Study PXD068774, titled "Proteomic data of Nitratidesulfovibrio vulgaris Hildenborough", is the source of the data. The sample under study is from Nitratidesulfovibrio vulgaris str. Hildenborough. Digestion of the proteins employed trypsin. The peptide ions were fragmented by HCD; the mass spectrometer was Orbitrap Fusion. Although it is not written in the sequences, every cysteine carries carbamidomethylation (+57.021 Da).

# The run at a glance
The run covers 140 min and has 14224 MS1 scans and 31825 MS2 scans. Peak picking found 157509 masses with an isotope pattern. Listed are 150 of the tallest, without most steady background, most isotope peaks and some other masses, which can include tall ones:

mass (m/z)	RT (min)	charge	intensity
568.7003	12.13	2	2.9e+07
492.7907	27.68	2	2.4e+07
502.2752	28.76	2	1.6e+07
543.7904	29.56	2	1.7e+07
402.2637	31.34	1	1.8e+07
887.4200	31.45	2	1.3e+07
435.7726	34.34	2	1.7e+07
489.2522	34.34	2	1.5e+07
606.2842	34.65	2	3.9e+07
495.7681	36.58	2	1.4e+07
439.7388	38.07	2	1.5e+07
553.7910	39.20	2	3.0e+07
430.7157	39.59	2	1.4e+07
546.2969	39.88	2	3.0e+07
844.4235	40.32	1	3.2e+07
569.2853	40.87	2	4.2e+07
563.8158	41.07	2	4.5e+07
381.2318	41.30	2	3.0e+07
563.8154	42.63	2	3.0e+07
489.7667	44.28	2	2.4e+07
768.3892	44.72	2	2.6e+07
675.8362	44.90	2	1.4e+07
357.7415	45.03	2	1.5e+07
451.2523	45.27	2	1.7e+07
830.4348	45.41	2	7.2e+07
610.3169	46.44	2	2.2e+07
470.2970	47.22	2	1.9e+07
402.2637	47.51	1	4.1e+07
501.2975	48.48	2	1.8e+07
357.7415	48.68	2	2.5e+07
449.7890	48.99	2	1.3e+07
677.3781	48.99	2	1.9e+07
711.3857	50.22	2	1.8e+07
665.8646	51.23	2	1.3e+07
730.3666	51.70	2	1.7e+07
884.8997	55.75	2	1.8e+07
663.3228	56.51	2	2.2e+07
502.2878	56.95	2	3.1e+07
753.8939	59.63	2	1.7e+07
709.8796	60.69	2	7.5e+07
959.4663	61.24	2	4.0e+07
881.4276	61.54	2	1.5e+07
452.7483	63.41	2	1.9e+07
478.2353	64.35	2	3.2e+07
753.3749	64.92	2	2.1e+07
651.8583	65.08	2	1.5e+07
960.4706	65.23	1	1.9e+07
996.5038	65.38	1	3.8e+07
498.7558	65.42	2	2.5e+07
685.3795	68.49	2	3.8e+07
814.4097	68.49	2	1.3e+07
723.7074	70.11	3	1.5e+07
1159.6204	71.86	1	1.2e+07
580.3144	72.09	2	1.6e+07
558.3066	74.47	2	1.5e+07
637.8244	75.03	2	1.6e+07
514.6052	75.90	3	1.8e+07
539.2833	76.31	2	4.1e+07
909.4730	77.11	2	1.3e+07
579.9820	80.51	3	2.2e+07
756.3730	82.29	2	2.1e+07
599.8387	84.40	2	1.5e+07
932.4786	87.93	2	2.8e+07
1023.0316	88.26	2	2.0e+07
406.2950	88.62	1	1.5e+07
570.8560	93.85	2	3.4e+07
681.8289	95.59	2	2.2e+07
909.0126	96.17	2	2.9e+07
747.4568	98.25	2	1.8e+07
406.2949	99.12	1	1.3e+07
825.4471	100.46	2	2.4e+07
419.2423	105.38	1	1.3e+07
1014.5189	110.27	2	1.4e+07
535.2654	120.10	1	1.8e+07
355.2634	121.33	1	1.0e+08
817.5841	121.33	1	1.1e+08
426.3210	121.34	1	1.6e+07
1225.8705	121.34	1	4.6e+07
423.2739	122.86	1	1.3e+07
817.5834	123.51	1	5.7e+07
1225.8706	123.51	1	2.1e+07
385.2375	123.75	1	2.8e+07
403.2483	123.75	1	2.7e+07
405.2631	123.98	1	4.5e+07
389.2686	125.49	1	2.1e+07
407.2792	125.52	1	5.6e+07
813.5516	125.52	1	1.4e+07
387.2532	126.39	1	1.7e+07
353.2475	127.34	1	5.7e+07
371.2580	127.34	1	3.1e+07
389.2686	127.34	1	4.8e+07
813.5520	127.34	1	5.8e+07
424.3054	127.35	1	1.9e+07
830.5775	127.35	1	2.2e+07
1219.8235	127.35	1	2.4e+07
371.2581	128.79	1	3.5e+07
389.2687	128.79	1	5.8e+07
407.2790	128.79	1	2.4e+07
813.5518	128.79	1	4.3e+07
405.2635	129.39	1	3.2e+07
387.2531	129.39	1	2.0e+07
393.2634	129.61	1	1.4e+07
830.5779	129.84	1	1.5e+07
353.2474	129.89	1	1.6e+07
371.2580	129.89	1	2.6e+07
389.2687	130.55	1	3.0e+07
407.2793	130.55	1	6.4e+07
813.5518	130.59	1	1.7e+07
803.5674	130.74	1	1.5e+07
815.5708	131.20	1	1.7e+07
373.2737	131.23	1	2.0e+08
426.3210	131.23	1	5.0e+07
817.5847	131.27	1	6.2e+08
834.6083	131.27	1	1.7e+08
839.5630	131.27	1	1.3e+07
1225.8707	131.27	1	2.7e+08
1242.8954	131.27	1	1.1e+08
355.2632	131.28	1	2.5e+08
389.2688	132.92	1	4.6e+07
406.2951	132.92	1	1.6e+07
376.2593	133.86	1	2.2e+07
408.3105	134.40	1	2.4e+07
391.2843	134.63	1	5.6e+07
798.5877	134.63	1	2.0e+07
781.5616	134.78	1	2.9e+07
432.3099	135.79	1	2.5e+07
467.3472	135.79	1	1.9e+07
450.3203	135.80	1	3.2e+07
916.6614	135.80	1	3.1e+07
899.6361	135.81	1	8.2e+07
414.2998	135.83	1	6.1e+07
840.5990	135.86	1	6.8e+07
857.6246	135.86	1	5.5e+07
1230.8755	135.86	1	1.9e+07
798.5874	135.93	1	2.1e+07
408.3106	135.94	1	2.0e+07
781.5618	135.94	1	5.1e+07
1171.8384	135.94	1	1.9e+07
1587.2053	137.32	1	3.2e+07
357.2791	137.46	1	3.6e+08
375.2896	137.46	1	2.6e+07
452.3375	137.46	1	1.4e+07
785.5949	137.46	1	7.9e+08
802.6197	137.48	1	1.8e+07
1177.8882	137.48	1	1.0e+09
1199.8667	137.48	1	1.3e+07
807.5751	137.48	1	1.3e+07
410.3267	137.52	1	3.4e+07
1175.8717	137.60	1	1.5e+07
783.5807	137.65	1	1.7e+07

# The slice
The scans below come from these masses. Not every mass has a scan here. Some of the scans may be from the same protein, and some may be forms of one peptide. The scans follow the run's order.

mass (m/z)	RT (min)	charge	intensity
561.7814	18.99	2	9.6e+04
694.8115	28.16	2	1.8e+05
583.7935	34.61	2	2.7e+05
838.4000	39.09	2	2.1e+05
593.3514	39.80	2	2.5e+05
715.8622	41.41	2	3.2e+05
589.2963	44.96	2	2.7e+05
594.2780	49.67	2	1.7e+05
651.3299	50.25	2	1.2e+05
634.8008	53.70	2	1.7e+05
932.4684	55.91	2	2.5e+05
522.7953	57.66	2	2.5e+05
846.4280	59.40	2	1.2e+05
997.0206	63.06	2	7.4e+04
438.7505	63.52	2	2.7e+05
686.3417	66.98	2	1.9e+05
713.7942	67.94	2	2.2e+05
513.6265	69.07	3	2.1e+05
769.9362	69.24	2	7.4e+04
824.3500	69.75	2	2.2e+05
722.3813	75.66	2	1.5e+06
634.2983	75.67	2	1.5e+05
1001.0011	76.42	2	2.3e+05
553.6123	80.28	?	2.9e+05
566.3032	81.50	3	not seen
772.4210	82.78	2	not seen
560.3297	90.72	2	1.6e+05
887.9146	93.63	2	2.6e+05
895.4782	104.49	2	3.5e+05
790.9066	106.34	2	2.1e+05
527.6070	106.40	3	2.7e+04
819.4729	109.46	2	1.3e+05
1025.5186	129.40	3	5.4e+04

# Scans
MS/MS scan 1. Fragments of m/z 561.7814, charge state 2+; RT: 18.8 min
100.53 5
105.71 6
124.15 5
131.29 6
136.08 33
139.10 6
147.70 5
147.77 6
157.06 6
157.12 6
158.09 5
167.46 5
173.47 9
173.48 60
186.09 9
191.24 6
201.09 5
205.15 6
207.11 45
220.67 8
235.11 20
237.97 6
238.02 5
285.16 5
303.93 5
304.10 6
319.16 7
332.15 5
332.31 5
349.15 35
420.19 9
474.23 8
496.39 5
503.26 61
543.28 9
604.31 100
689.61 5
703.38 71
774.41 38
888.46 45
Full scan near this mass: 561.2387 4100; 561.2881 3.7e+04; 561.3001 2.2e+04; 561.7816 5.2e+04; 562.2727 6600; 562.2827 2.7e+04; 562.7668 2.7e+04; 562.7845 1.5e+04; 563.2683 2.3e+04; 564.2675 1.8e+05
Fragment ions: 503.26 -> y5 | 604.31 -> y6 +T | 703.38 -> y7 +V | 774.41 -> y8 +A | 888.46 -> y9 +N | 235.11 -> b2 +AY | 349.15 -> b3 +N | 420.19 -> b4 +A | 158.09 -> y1-17 | 207.11 -> a2 | 186.09 -> internal NA | 285.16 -> internal NAV | 136.08 -> immonium Y
Likeliest peptide: AYNAVTPSSGR
ID confidence: 0.99
From: Transcription termination factor Rho (rho, Q72BR3)

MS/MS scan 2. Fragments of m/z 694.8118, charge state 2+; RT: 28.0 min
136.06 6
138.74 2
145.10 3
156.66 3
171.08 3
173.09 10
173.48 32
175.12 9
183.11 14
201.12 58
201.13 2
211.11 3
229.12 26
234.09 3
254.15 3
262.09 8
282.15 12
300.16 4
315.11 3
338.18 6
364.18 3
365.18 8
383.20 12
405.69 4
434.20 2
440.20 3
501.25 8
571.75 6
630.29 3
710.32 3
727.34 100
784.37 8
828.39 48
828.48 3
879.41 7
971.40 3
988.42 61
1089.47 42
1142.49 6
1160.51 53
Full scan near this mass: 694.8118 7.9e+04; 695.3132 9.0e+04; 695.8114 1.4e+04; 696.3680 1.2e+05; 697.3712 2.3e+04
Fragment ions: 175.12 -> y1 +R | 338.18 -> y2 +Y | 501.25 -> y3 +Y | 630.29 -> y4 +E | 727.34 -> y5 +P | 364.18 -> y5^2 | 828.39 -> y6 +T | 988.42 -> y7 +C | 1089.47 -> y8 +T | 1160.51 -> y9 +A | 229.12 -> b2 +EV | 300.16 -> b3 +A | 710.32 -> y5-17 | 405.69 -> y6-18^2 | 971.40 -> y7-17 | 1142.49 -> y9-18 | 571.75 -> y9-18^2 | 211.11 -> b2-18 | 282.15 -> b3-18 | 383.20 -> b4-18 | 201.12 -> a2 | 145.10 -> internal AT-28 | 173.09 -> internal AT | 234.09 -> internal TC-28 | 262.09 -> internal TC
Likeliest peptide: EVATCTPEYYR
ID confidence: 0.99
From: Leucine--tRNA ligase (leuS, Q72CT7)

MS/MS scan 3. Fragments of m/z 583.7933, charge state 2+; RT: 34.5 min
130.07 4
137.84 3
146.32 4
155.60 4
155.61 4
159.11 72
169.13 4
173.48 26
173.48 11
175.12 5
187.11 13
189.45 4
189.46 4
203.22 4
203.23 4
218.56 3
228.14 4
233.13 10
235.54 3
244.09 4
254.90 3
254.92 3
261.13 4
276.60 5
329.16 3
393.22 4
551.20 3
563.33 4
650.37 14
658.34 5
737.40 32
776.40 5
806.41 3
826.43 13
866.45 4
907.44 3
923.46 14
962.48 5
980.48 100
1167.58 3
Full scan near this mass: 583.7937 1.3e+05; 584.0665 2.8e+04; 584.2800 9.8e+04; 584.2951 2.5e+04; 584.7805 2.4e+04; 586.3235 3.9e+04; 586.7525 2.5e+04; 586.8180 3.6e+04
Fragment ions: 175.12 -> y1 +R | 393.22 -> y3 +FA | 563.33 -> y5 +AV | 650.37 -> y6 +S | 737.40 -> y7 +S | 866.45 -> y8 +E | 923.46 -> y9 +G | 980.48 -> y10 +G | 187.11 -> b2 +SV | 962.48 -> y10-18 | 159.11 -> a2 | 244.09 -> internal GGE
Likeliest peptide: SVGGESSAVFAR
ID confidence: 0.99
From: Phosphoenolpyruvate synthase (DVU_2739, Q727W5)

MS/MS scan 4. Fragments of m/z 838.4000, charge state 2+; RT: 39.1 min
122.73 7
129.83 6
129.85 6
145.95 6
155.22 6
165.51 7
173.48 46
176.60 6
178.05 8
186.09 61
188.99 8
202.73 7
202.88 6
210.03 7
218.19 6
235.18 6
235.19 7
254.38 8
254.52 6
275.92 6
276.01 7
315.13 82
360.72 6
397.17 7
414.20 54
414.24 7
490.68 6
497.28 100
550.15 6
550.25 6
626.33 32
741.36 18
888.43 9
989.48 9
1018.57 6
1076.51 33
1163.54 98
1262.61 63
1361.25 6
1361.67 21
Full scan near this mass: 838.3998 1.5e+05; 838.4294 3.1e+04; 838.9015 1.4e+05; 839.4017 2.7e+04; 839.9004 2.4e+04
Fragment ions: 497.28 -> y4 | 626.33 -> y5 +E | 741.36 -> y6 +D | 888.43 -> y7 +F | 989.48 -> y8 +T | 1076.51 -> y9 +S | 1163.54 -> y10 +S | 1262.61 -> y11 +V | 1361.67 -> y12 +V | 186.09 -> b2 +NA | 315.13 -> b3 +E | 414.20 -> b4 +V | 397.17 -> b4-17
Likeliest peptide: NAEVVSSTFDEPPQR
ID confidence: 0.99
From: Transcription termination factor Rho (rho, Q72BR3)

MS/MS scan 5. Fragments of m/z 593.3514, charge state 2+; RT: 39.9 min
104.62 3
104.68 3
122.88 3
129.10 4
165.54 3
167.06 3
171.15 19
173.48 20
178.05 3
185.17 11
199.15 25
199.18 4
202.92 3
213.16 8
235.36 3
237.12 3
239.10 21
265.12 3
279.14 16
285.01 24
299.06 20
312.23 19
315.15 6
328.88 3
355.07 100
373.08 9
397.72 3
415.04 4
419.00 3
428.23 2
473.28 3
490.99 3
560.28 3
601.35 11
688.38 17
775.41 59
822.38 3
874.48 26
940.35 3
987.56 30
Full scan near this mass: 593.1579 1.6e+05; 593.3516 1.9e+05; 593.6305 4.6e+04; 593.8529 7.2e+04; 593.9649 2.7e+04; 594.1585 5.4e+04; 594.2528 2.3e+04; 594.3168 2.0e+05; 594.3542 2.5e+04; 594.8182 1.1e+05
Fragment ions: 473.28 -> y5 | 601.35 -> y7 +GA | 688.38 -> y8 +S | 775.41 -> y9 +S | 874.48 -> y10 +V | 987.56 -> y11 +L | 199.15 -> b2 +VV | 312.23 -> b3 +L | 171.15 -> a2 | 185.17 -> internal VL-28 | 213.16 -> internal VL
Likeliest peptide: VVLVSSGAVAAGR
ID confidence: 0.99
From: Glutamate 5-kinase (proB, Q72DJ9)

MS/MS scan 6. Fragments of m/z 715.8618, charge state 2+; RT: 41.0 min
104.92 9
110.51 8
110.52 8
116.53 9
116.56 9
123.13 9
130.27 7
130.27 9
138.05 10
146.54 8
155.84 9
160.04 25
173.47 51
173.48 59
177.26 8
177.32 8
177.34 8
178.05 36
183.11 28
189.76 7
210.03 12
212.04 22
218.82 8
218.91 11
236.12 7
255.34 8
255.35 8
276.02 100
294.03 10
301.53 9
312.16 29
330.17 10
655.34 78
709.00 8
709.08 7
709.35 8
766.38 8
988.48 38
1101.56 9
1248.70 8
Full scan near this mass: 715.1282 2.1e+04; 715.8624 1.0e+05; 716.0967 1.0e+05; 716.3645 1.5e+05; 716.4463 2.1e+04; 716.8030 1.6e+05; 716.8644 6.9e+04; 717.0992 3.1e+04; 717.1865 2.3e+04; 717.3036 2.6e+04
Fragment ions: 655.34 -> y6 | 988.48 -> y9 +GFE | 1101.56 -> y10 +I | 330.17 -> b3 +VTE | 766.38 -> y7-18 | 183.11 -> b2-18 | 312.16 -> b3-18
Likeliest peptide: VTEIGFEPPENAK
ID confidence: 0.90
From: Transcription termination factor Rho (rho, Q72BR3)

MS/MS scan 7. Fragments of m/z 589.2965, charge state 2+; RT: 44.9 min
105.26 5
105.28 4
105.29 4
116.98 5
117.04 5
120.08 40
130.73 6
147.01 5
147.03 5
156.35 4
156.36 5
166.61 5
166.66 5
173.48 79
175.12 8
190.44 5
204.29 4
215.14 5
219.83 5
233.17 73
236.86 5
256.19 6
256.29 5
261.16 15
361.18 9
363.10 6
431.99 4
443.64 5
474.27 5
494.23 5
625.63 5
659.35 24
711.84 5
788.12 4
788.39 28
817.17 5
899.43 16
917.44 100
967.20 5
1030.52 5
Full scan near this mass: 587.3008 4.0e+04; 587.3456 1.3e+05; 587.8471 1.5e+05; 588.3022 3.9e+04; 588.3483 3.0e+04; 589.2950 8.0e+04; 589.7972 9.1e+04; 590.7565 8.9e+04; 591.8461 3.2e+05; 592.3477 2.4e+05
Fragment ions: 175.12 -> y1 +R | 361.18 -> y3 +GE | 474.27 -> y4 +L | 659.35 -> y6 +NA | 788.39 -> y7 +E | 917.44 -> y8 +E | 1030.52 -> y9 +I | 261.16 -> b2 +FI | 899.43 -> y8-18 | 233.17 -> a2 | 120.08 -> immonium F
Likeliest peptide: FIEENALGER
ID confidence: 0.99
From: Phosphoenolpyruvate synthase (DVU_2739, Q727W5)

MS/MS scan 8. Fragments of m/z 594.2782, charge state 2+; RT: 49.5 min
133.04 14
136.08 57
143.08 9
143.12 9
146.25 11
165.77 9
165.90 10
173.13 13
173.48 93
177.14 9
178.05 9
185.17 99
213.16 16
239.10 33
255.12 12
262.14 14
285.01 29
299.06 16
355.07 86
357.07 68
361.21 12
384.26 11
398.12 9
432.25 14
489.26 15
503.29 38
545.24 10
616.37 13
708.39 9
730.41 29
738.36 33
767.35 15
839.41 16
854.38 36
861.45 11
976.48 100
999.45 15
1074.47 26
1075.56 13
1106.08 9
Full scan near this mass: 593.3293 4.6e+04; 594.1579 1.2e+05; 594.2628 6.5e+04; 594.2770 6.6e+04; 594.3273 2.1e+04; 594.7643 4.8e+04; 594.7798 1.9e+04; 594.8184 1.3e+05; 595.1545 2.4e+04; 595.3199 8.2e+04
Fragment ions: 489.26 -> y3 +WQR | 767.35 -> y5 +YD | 854.38 -> y6 +S | 1074.47 -> y8 +GY | 999.45 -> y7-18 | 143.12 -> a2 | 136.08 -> immonium Y
Likeliest peptide: LGYSYDWQR
ID confidence: 0.99
From: Leucine--tRNA ligase (leuS, Q72CT7)

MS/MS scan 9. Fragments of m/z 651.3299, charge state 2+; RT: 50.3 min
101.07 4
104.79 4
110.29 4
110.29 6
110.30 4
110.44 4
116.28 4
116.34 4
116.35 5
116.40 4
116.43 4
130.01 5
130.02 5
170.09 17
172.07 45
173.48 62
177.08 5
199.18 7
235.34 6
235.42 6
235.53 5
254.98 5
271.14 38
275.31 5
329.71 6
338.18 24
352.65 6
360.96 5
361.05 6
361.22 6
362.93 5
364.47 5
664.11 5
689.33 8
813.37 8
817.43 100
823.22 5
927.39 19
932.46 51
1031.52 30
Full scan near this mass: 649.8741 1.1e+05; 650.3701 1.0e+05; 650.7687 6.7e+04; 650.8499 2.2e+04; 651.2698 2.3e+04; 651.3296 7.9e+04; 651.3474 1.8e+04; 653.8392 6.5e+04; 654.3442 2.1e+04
Fragment ions: 817.43 -> y7 | 932.46 -> y8 +D | 1031.52 -> y9 +V | 172.07 -> b2 +GN | 271.14 -> b3 +V
Likeliest peptide: GNVVDPTEMIAR
ID confidence: 0.90
From: Leucine--tRNA ligase (leuS, Q72CT7)

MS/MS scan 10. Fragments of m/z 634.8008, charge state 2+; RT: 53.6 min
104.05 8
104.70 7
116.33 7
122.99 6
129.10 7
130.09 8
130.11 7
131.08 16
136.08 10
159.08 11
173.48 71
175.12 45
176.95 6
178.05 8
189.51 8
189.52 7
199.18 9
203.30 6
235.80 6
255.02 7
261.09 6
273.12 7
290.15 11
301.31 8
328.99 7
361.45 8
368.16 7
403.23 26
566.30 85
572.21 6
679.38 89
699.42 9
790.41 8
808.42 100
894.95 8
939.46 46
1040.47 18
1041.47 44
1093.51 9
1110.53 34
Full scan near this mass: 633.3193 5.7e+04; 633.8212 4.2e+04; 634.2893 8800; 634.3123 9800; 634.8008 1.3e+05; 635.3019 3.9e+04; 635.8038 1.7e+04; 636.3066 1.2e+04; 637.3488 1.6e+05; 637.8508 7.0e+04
Fragment ions: 175.12 -> y1 +R | 290.15 -> y2 +D | 403.23 -> y3 +L | 566.30 -> y4 +Y | 679.38 -> y5 +I | 808.42 -> y6 +E | 939.46 -> y7 +M | 1110.53 -> y9 +GN | 159.08 -> b2 +GT | 273.12 -> y2-17 | 790.41 -> y6-18 | 1093.51 -> y9-17 | 572.21 -> b6-18 | 131.08 -> a2 | 261.09 -> internal ME | 104.05 -> immonium M | 136.08 -> immonium Y
Likeliest peptide: GTGNMEIYLDR
ID confidence: 0.99
From: Transcription termination factor Rho (rho, Q72BR3)

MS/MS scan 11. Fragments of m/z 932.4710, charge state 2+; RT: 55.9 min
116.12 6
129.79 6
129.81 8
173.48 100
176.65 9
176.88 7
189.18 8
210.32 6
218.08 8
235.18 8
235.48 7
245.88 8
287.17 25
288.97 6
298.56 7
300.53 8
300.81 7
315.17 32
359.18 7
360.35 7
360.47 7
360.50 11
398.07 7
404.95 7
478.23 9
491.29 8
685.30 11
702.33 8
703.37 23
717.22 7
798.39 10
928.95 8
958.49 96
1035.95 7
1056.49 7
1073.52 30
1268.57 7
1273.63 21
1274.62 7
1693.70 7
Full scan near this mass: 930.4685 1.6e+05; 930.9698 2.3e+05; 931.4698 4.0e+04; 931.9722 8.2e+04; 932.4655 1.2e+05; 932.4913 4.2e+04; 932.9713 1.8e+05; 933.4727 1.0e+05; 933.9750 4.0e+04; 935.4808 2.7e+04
Fragment ions: 491.29 -> y5 | 703.37 -> y7 +PD | 958.49 -> y10 +PSA | 1073.52 -> y11 +D | 1273.63 -> y13 +TV | 315.17 -> b4 | 1056.49 -> y11-17 | 287.17 -> a4
Likeliest peptide: ASGVIYTVDPSAPDSGSLK
ID confidence: 0.90
From: Phosphoenolpyruvate synthase (DVU_2739, Q727W5)

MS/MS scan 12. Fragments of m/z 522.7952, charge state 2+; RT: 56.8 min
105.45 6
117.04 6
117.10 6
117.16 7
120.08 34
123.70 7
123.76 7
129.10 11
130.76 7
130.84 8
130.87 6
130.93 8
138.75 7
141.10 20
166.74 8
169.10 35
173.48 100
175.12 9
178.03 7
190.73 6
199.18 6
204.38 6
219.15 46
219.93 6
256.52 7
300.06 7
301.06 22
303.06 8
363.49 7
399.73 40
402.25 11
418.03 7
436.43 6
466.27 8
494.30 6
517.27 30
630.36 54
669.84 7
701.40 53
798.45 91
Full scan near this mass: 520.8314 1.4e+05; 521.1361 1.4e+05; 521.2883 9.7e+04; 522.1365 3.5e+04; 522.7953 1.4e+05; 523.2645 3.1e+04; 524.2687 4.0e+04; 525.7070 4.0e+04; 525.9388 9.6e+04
Fragment ions: 175.12 -> y1 +R | 402.25 -> y3 +IN | 517.27 -> y4 +D | 630.36 -> y5 +I | 701.40 -> y6 +A | 798.45 -> y7 +P | 399.73 -> y7^2 | 219.15 -> a2 | 141.10 -> internal PA-28 | 169.10 -> internal PA | 120.08 -> immonium F
Likeliest peptide: VFPAIDINR
ID confidence: 0.99
From: Transcription termination factor Rho (rho, Q72BR3)

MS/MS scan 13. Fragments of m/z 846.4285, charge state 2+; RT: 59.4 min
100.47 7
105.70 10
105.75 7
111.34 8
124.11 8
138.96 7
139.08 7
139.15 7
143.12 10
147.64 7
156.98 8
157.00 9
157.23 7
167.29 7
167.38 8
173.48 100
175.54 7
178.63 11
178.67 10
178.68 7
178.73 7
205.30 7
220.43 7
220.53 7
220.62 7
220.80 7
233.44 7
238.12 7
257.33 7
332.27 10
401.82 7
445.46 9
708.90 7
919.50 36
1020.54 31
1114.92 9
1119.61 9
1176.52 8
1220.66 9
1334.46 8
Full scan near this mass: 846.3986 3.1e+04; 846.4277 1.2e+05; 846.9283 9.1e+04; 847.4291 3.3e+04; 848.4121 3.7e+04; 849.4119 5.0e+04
Fragment ions: 919.50 -> y7 | 1020.54 -> y8 +T | 1119.61 -> y9 +V | 1220.66 -> y10 +T | 143.12 -> a2
Likeliest peptide: AVEDGTVTPLLYEER
ID confidence: 0.90
From: Type I restriction enzyme endonuclease subunit (DVU_1703, Q72BD3)

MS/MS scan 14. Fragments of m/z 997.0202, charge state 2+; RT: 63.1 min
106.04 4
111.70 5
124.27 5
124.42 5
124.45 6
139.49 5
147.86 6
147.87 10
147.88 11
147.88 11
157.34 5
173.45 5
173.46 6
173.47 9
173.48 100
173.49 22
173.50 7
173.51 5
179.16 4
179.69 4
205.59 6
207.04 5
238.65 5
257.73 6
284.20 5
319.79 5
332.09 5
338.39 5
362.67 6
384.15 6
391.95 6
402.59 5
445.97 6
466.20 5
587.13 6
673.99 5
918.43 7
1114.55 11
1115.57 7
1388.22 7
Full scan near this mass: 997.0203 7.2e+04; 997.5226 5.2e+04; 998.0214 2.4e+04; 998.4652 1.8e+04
Fragment ions: 918.43 -> y8 | 1114.55 -> y10 +PV | 284.20 -> b3 +LGI
Likeliest peptide: LGIIPDGNVPVPQNSESTR
ID confidence: 0.60
From: ABC transporter substrate-binding protein (DVUA0147, Q72WE2), if the peptide is right

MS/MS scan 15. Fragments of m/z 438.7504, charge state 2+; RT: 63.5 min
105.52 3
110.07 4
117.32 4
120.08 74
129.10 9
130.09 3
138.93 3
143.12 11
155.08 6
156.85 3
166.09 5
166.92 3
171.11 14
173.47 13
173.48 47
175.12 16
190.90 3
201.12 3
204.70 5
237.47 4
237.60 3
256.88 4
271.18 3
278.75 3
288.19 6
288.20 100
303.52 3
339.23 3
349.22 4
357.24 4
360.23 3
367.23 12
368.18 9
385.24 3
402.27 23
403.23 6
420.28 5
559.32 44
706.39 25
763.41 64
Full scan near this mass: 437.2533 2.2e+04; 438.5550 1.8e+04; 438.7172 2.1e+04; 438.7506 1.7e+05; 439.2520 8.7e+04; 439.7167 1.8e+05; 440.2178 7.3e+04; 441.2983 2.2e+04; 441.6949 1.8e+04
Fragment ions: 175.12 -> y1 +R | 288.20 -> y2 +I | 403.23 -> y3 +D | 559.32 -> y5 +GV | 706.39 -> y6 +F | 763.41 -> y7 +G | 171.11 -> b2 +LG | 271.18 -> y2-17 | 143.12 -> a2 | 120.08 -> immonium F
Likeliest peptide: LGFGVDIR
ID confidence: 0.95
From: Phosphoenolpyruvate synthase (DVU_2739, Q727W5)

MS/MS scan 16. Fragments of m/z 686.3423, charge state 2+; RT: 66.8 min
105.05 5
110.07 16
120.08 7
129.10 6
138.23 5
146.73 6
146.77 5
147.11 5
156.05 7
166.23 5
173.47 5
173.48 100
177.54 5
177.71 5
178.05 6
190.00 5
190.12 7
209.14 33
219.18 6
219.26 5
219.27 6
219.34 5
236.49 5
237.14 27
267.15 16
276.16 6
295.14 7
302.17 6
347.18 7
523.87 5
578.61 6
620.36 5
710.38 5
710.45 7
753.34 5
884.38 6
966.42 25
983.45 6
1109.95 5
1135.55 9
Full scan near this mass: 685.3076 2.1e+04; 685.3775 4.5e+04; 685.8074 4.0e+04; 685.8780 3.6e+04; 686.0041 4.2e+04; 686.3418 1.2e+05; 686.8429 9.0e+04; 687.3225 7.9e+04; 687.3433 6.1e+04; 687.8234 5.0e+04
Fragment ions: 147.11 -> y1 +K | 276.16 -> y2 +E | 1135.55 -> y9 | 237.14 -> b2 +HV | 753.34 -> b6 | 884.38 -> b7 +M | 983.45 -> b8 +V | 129.10 -> y1-18 | 347.18 -> b3-18 | 966.42 -> b8-17 | 209.14 -> a2 | 110.07 -> immonium H
Likeliest peptide: HVQVCEMVLEK
ID confidence: 0.99
From: Transcription termination factor Rho (rho, Q72BR3)

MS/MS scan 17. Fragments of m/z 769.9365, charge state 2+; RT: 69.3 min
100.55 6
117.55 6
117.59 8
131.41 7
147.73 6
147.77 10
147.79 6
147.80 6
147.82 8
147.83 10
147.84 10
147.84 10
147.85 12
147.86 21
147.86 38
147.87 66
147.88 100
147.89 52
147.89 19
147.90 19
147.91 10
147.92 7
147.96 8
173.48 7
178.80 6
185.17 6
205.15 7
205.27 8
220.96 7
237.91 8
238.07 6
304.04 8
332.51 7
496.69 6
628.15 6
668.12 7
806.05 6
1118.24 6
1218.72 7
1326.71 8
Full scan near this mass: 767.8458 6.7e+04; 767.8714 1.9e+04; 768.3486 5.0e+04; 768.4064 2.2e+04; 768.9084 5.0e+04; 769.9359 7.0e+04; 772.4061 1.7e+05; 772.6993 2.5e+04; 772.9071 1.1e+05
Fragment ions: 1326.71 -> y13 | 185.17 -> a2
Likeliest peptide: VLSGGLDANALQRPK
ID confidence: 0.60
From: Transcription termination factor Rho (rho, Q72BR3), if the peptide is right

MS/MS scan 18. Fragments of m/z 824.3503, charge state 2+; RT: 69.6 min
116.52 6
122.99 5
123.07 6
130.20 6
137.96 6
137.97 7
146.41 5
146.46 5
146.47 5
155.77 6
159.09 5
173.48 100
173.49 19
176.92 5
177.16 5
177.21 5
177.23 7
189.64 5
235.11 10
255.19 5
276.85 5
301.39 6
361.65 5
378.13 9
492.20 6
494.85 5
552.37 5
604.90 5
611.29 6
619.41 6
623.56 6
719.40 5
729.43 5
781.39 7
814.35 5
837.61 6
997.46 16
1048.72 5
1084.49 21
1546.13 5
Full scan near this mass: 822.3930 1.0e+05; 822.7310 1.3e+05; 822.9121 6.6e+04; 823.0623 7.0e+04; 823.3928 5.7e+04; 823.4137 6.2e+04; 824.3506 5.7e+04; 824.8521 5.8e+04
Fragment ions: 611.29 -> y5 | 781.39 -> y7 +GI | 997.46 -> y9 +ES | 1084.49 -> y10 +S | 378.13 -> b3 +DFD | 235.11 -> a2 | 159.09 -> immonium W
Likeliest peptide: DFDWSESGIEGSYR
ID confidence: 0.90
From: Leucine--tRNA ligase (leuS, Q72CT7)

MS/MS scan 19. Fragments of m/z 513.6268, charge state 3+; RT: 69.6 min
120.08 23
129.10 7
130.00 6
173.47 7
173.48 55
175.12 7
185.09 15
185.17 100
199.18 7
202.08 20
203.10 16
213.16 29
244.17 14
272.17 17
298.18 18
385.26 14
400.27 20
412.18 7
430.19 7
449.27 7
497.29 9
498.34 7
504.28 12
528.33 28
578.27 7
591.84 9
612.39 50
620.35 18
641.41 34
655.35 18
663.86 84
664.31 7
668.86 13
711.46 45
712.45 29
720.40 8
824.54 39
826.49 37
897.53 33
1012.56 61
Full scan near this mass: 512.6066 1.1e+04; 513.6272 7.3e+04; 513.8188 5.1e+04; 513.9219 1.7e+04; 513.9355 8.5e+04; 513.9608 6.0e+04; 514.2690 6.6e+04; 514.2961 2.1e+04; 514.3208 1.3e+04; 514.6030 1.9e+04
Fragment ions: 244.17 -> y2 +PK | 400.27 -> y3 +R | 528.33 -> y4 +Q | 641.41 -> y5 +L | 712.45 -> y6 +A | 826.49 -> y7 +N | 897.53 -> y8 +A | 449.27 -> y8^2 | 1012.56 -> y9 +D | 591.84 -> y11^2 +GL | 620.35 -> y12^2 +G | 663.86 -> y13^2 +S | 720.40 -> y14^2 +L | 213.16 -> b2 +VL | 129.10 -> y1-18 | 655.35 -> y13-17^2 | 185.17 -> a2 | 202.08 -> internal SGG
Likeliest peptide: VLSGGLDANALQRPK
ID confidence: 0.99
From: Transcription termination factor Rho (rho, Q72BR3)

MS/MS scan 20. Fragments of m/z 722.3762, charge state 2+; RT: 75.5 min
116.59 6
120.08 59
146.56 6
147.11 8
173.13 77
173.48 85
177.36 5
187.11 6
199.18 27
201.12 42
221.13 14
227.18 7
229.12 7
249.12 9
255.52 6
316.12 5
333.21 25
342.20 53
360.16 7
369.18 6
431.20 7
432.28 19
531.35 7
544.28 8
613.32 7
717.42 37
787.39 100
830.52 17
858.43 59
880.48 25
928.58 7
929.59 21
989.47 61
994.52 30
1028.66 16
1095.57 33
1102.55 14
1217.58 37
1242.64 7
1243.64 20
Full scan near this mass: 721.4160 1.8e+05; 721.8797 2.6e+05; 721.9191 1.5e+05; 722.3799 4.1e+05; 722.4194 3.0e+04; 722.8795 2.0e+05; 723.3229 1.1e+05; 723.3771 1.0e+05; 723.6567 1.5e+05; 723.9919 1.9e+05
Fragment ions: 787.39 -> y7 | 858.43 -> y8 +A | 989.47 -> y9 +M | 1102.55 -> y10 +I | 1217.58 -> y11 +D | 227.18 -> b2 +II | 342.20 -> b3 +D | 199.18 -> a2 | 360.16 -> internal DIM | 431.20 -> internal DIMA
Likeliest peptide: IIDIMAPIGCGQR
ID confidence: 0.90
From: Transcription termination factor Rho (rho, Q72BR3)
Likely co-fragmented peptide: SLFTNYGEVVSVK, 2+, precursor 721.88. Ions: 147.11 -> y1 | 201.12 -> b2 | 333.21 -> y3 | 432.28 -> y4 | 531.35 -> y5 | 717.42 -> y7 | 880.48 -> y8 | 994.52 -> y9 | 1095.57 -> y10 | 1242.64 -> y11

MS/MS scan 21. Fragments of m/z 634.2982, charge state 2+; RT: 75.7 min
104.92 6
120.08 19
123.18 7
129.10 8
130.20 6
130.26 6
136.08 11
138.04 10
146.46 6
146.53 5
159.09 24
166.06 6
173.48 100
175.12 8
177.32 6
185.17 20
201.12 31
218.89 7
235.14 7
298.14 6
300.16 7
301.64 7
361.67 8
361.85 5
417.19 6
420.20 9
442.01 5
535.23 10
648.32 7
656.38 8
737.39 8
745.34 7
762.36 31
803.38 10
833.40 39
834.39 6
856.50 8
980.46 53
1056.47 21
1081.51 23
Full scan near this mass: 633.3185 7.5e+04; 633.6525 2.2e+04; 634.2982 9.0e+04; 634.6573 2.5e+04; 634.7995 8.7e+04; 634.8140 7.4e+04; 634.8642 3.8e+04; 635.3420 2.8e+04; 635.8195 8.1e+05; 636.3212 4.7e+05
Fragment ions: 175.12 -> y1 +R | 420.20 -> y3 +NM | 535.23 -> y4 +D | 648.32 -> y5 +I | 762.36 -> y6 +N | 833.40 -> y7 +A | 980.46 -> y8 +F | 1081.51 -> y9 +T | 745.34 -> y6-17 | 120.08 -> immonium F | 159.09 -> immonium W
Likeliest peptide: WTFANIDNMR
ID confidence: 0.99
From: Leucine--tRNA ligase (leuS, Q72CT7)

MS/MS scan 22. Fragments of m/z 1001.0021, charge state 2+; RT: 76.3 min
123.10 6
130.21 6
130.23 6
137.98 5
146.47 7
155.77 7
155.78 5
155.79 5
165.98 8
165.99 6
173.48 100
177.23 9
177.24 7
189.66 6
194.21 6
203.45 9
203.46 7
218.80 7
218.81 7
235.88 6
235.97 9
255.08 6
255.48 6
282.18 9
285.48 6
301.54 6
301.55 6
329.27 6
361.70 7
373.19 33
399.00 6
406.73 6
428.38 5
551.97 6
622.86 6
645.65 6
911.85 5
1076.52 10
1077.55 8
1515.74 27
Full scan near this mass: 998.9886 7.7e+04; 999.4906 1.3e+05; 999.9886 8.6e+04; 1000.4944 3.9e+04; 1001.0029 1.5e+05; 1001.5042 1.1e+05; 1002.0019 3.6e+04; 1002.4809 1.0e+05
Fragment ions: 1076.52 -> y10 | 1515.74 -> y15 | 373.19 -> b3 +LVC
Likeliest peptide: LVCLPDGGISLEAATAEER
ID confidence: 0.60
From: Phosphoenolpyruvate synthase (DVU_2739, Q727W5), if the peptide is right

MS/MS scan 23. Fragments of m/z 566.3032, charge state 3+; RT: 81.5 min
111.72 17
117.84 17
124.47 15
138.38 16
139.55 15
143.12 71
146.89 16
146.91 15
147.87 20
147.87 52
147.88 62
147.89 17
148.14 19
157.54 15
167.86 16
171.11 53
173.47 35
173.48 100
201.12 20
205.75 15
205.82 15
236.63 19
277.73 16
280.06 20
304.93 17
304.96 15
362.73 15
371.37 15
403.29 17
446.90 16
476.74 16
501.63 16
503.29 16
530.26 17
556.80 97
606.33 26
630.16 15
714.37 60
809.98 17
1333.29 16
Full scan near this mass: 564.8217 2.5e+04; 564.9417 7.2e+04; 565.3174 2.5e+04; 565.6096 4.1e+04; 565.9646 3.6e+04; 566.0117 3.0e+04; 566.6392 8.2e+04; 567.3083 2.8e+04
Fragment ions: 503.29 -> y5 | 556.80 -> y12^2 | 606.33 -> y13^2 +V | 714.37 -> y15^2 +TD | 171.11 -> b2 +GI | 143.12 -> a2
Likeliest peptide: GIVTDVGSGASHLASVAR
ID confidence: 0.90
From: Phosphoenolpyruvate synthase (DVU_2739, Q727W5)

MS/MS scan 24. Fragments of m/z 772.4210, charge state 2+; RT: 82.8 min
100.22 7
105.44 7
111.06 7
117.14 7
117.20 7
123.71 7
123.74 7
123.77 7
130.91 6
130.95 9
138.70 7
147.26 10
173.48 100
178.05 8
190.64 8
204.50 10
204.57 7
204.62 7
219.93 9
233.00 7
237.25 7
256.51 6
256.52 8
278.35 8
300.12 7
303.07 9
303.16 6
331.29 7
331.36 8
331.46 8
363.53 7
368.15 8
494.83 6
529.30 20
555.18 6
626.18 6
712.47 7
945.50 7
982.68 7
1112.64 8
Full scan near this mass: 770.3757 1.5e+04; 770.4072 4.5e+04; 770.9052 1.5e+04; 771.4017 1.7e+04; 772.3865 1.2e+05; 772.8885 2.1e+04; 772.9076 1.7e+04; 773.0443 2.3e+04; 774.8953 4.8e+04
Fragment ions: 945.50 -> y8
Likeliest peptide: KEDLLLSDEVLNR
ID confidence: 0.60
From: Transcription termination factor Rho (rho, Q72BR3), if the peptide is right

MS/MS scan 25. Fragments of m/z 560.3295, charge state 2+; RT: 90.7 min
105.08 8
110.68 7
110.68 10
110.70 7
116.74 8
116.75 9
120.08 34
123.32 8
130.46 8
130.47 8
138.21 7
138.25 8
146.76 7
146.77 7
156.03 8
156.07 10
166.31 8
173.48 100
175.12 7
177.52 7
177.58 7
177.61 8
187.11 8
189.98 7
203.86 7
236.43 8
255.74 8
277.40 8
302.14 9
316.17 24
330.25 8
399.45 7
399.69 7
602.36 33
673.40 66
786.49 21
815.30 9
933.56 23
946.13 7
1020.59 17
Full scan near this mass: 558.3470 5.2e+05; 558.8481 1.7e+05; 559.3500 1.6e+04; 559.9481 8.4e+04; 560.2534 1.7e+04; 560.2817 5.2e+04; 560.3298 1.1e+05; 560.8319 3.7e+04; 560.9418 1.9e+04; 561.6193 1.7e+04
Fragment ions: 175.12 -> y1 +R | 602.36 -> y5 | 673.40 -> y6 +A | 786.49 -> y7 +L | 933.56 -> y8 +F | 1020.59 -> y9 +S | 187.11 -> b2 +VS | 316.17 -> b3-18 | 120.08 -> immonium F
Likeliest peptide: VSFLASVLQR
ID confidence: 0.99
From: Phosphoenolpyruvate synthase (DVU_2739, Q727W5)

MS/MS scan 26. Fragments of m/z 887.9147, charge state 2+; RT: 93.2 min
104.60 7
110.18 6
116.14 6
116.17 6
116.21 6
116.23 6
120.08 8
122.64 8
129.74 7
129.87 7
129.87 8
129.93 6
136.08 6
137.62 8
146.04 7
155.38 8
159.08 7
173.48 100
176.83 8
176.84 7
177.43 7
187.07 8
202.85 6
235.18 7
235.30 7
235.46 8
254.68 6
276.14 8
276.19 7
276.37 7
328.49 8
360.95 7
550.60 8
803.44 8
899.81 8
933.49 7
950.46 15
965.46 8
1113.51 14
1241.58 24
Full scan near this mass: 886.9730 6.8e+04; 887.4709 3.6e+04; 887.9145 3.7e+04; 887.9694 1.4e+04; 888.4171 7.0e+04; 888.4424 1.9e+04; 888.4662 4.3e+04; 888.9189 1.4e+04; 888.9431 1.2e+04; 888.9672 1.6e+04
Fragment ions: 950.46 -> y8 | 1113.51 -> y9 +Y | 1241.58 -> y11 +GA | 187.07 -> b2 +EG | 159.08 -> a2 | 120.08 -> immonium F | 136.08 -> immonium Y
Likeliest peptide: EGVFTGAYCVNPFTGR
ID confidence: 0.90
From: Leucine--tRNA ligase (leuS, Q72CT7)

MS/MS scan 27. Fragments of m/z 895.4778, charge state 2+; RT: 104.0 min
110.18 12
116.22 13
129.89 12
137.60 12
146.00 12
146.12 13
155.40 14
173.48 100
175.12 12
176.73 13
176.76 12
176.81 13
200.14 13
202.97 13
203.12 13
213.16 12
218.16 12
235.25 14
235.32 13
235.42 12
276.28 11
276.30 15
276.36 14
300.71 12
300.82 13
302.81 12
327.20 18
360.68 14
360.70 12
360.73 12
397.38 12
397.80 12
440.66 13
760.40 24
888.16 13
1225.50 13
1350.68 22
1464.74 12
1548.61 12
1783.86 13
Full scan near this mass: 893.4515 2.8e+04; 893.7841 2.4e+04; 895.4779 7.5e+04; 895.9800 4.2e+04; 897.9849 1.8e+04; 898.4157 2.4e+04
Fragment ions: 175.12 -> y1 +R | 760.40 -> y6 | 1350.68 -> y11 | 327.20 -> b3 +NLV | 200.14 -> a2
Likeliest peptide: NLVLFDNLTPIYPDR
ID confidence: 0.90
From: Transcription termination factor Rho (rho, Q72BR3)

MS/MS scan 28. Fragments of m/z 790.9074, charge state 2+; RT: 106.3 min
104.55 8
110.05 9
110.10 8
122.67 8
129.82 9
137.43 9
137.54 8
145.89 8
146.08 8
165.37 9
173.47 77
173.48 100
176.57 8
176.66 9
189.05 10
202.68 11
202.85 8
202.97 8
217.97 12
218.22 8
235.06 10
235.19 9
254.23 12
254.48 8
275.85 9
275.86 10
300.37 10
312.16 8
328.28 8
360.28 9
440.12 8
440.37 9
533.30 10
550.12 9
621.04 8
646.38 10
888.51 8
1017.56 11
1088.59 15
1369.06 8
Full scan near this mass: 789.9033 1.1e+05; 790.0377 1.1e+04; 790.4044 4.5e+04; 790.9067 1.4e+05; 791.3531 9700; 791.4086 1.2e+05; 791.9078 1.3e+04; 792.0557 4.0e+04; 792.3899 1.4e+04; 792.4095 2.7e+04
Fragment ions: 533.30 -> y5 | 646.38 -> y6 +L | 888.51 -> y8 +EL | 1017.56 -> y9 +E | 1088.59 -> y10 +A | 312.16 -> b3-18
Likeliest peptide: ITDYAEELLADLSK
ID confidence: 0.90
From: Leucine--tRNA ligase (leuS, Q72CT7)

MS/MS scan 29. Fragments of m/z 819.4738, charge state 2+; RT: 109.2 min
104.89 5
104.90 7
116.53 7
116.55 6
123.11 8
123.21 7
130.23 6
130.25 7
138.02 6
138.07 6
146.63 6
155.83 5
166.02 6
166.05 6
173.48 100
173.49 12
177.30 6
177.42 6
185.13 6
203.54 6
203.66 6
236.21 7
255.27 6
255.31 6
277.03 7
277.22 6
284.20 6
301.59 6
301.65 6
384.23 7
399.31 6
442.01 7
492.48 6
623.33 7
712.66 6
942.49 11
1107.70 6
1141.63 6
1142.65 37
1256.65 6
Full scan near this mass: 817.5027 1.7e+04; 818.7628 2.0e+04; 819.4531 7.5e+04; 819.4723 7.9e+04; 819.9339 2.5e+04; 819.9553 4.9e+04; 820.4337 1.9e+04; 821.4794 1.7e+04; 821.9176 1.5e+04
Fragment ions: 1141.63 -> y11 | 384.23 -> b4
Likeliest peptide: NVLGIPTPPGFVVTAR
ID confidence: 0.60
From: Phosphoenolpyruvate synthase (DVU_2739, Q727W5), if the peptide is right

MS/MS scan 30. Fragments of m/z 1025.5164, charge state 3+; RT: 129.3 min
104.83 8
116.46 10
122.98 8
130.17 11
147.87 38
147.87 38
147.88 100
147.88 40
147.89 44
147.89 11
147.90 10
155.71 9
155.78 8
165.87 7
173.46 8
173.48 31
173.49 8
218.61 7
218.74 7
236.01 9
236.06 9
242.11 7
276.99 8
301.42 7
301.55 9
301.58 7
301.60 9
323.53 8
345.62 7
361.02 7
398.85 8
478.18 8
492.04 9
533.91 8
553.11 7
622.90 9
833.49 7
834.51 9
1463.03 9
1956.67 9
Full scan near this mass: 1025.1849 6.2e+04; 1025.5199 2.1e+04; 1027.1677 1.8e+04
Fragment ions: no ion series assigned
Likeliest peptide: unassigned

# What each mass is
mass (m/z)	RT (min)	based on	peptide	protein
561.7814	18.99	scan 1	AYNAVTPSSGR	rho
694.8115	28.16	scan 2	EVATCTPEYYR	leuS
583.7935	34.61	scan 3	SVGGESSAVFAR	Phosphoenolpyruvate synthase (Q727W5)
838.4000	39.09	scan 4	NAEVVSSTFDEPPQR	rho
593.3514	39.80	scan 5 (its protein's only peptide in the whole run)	VVLVSSGAVAAGR	proB (rests on one peptide)
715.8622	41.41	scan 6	VTEIGFEPPENAK	rho
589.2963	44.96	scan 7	FIEENALGER	Phosphoenolpyruvate synthase (Q727W5)
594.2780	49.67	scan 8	LGYSYDWQR	leuS
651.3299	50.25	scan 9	GNVVDPTEMIAR	leuS
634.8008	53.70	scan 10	GTGNMEIYLDR	rho
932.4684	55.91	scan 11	ASGVIYTVDPSAPDSGSLK	Phosphoenolpyruvate synthase (Q727W5)
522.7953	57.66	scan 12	VFPAIDINR	rho
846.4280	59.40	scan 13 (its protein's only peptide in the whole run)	AVEDGTVTPLLYEER	Type I restriction enzyme endonuclease subunit (Q72BD3) (rests on one peptide)
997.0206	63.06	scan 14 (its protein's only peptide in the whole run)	LGIIPDGNVPVPQNSESTR (uncertain)	ABC transporter substrate-binding protein (Q72WE2), if the peptide is right (rests on one peptide)
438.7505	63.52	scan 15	LGFGVDIR	Phosphoenolpyruvate synthase (Q727W5)
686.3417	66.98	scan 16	HVQVCEMVLEK	rho
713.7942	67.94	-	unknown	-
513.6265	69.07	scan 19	VLSGGLDANALQRPK	rho
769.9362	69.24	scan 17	VLSGGLDANALQRPK (uncertain)	rho, if the peptide is right
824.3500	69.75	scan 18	DFDWSESGIEGSYR	leuS
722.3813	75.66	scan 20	IIDIMAPIGCGQR	rho
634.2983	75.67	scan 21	WTFANIDNMR	leuS
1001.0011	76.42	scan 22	LVCLPDGGISLEAATAEER (uncertain)	Phosphoenolpyruvate synthase (Q727W5), if the peptide is right
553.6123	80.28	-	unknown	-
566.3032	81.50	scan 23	GIVTDVGSGASHLASVAR	Phosphoenolpyruvate synthase (Q727W5)
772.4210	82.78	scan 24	KEDLLLSDEVLNR (uncertain)	rho, if the peptide is right
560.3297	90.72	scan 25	VSFLASVLQR	Phosphoenolpyruvate synthase (Q727W5)
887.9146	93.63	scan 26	EGVFTGAYCVNPFTGR	leuS
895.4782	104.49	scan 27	NLVLFDNLTPIYPDR	rho
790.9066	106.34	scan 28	ITDYAEELLADLSK	leuS
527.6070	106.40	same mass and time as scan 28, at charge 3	ITDYAEELLADLSK	leuS
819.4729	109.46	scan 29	NVLGIPTPPGFVVTAR (uncertain)	Phosphoenolpyruvate synthase (Q727W5), if the peptide is right
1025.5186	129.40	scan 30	unknown	-

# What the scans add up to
- Scans 1, 4, 6, 10, 12, 16, 19, 20 and 27: 9 peptides of Transcription termination factor Rho (rho, Q72BR3). These scans cover residues 116-143, 158-170, 222-247, 271-296, 335-345 and 352-360 of its 416 residues. Scans 17 and 24 may belong here too.
- Scans 2, 8, 9, 18, 21, 26 and 28: 7 peptides of Leucine--tRNA ligase (leuS, Q72CT7). These scans cover residues 98-107, 113-132, 193-206, 303-318, 587-598 and 617-630 of its 829 residues.
- Scans 3, 7, 11, 15, 23 and 25: 6 peptides of Phosphoenolpyruvate synthase (DVU_2739, Q727W5). These scans cover residues 47-56, 192-210, 389-406, 659-676 and 773-784 of its 945 residues. Scans 22 and 29 may belong here too.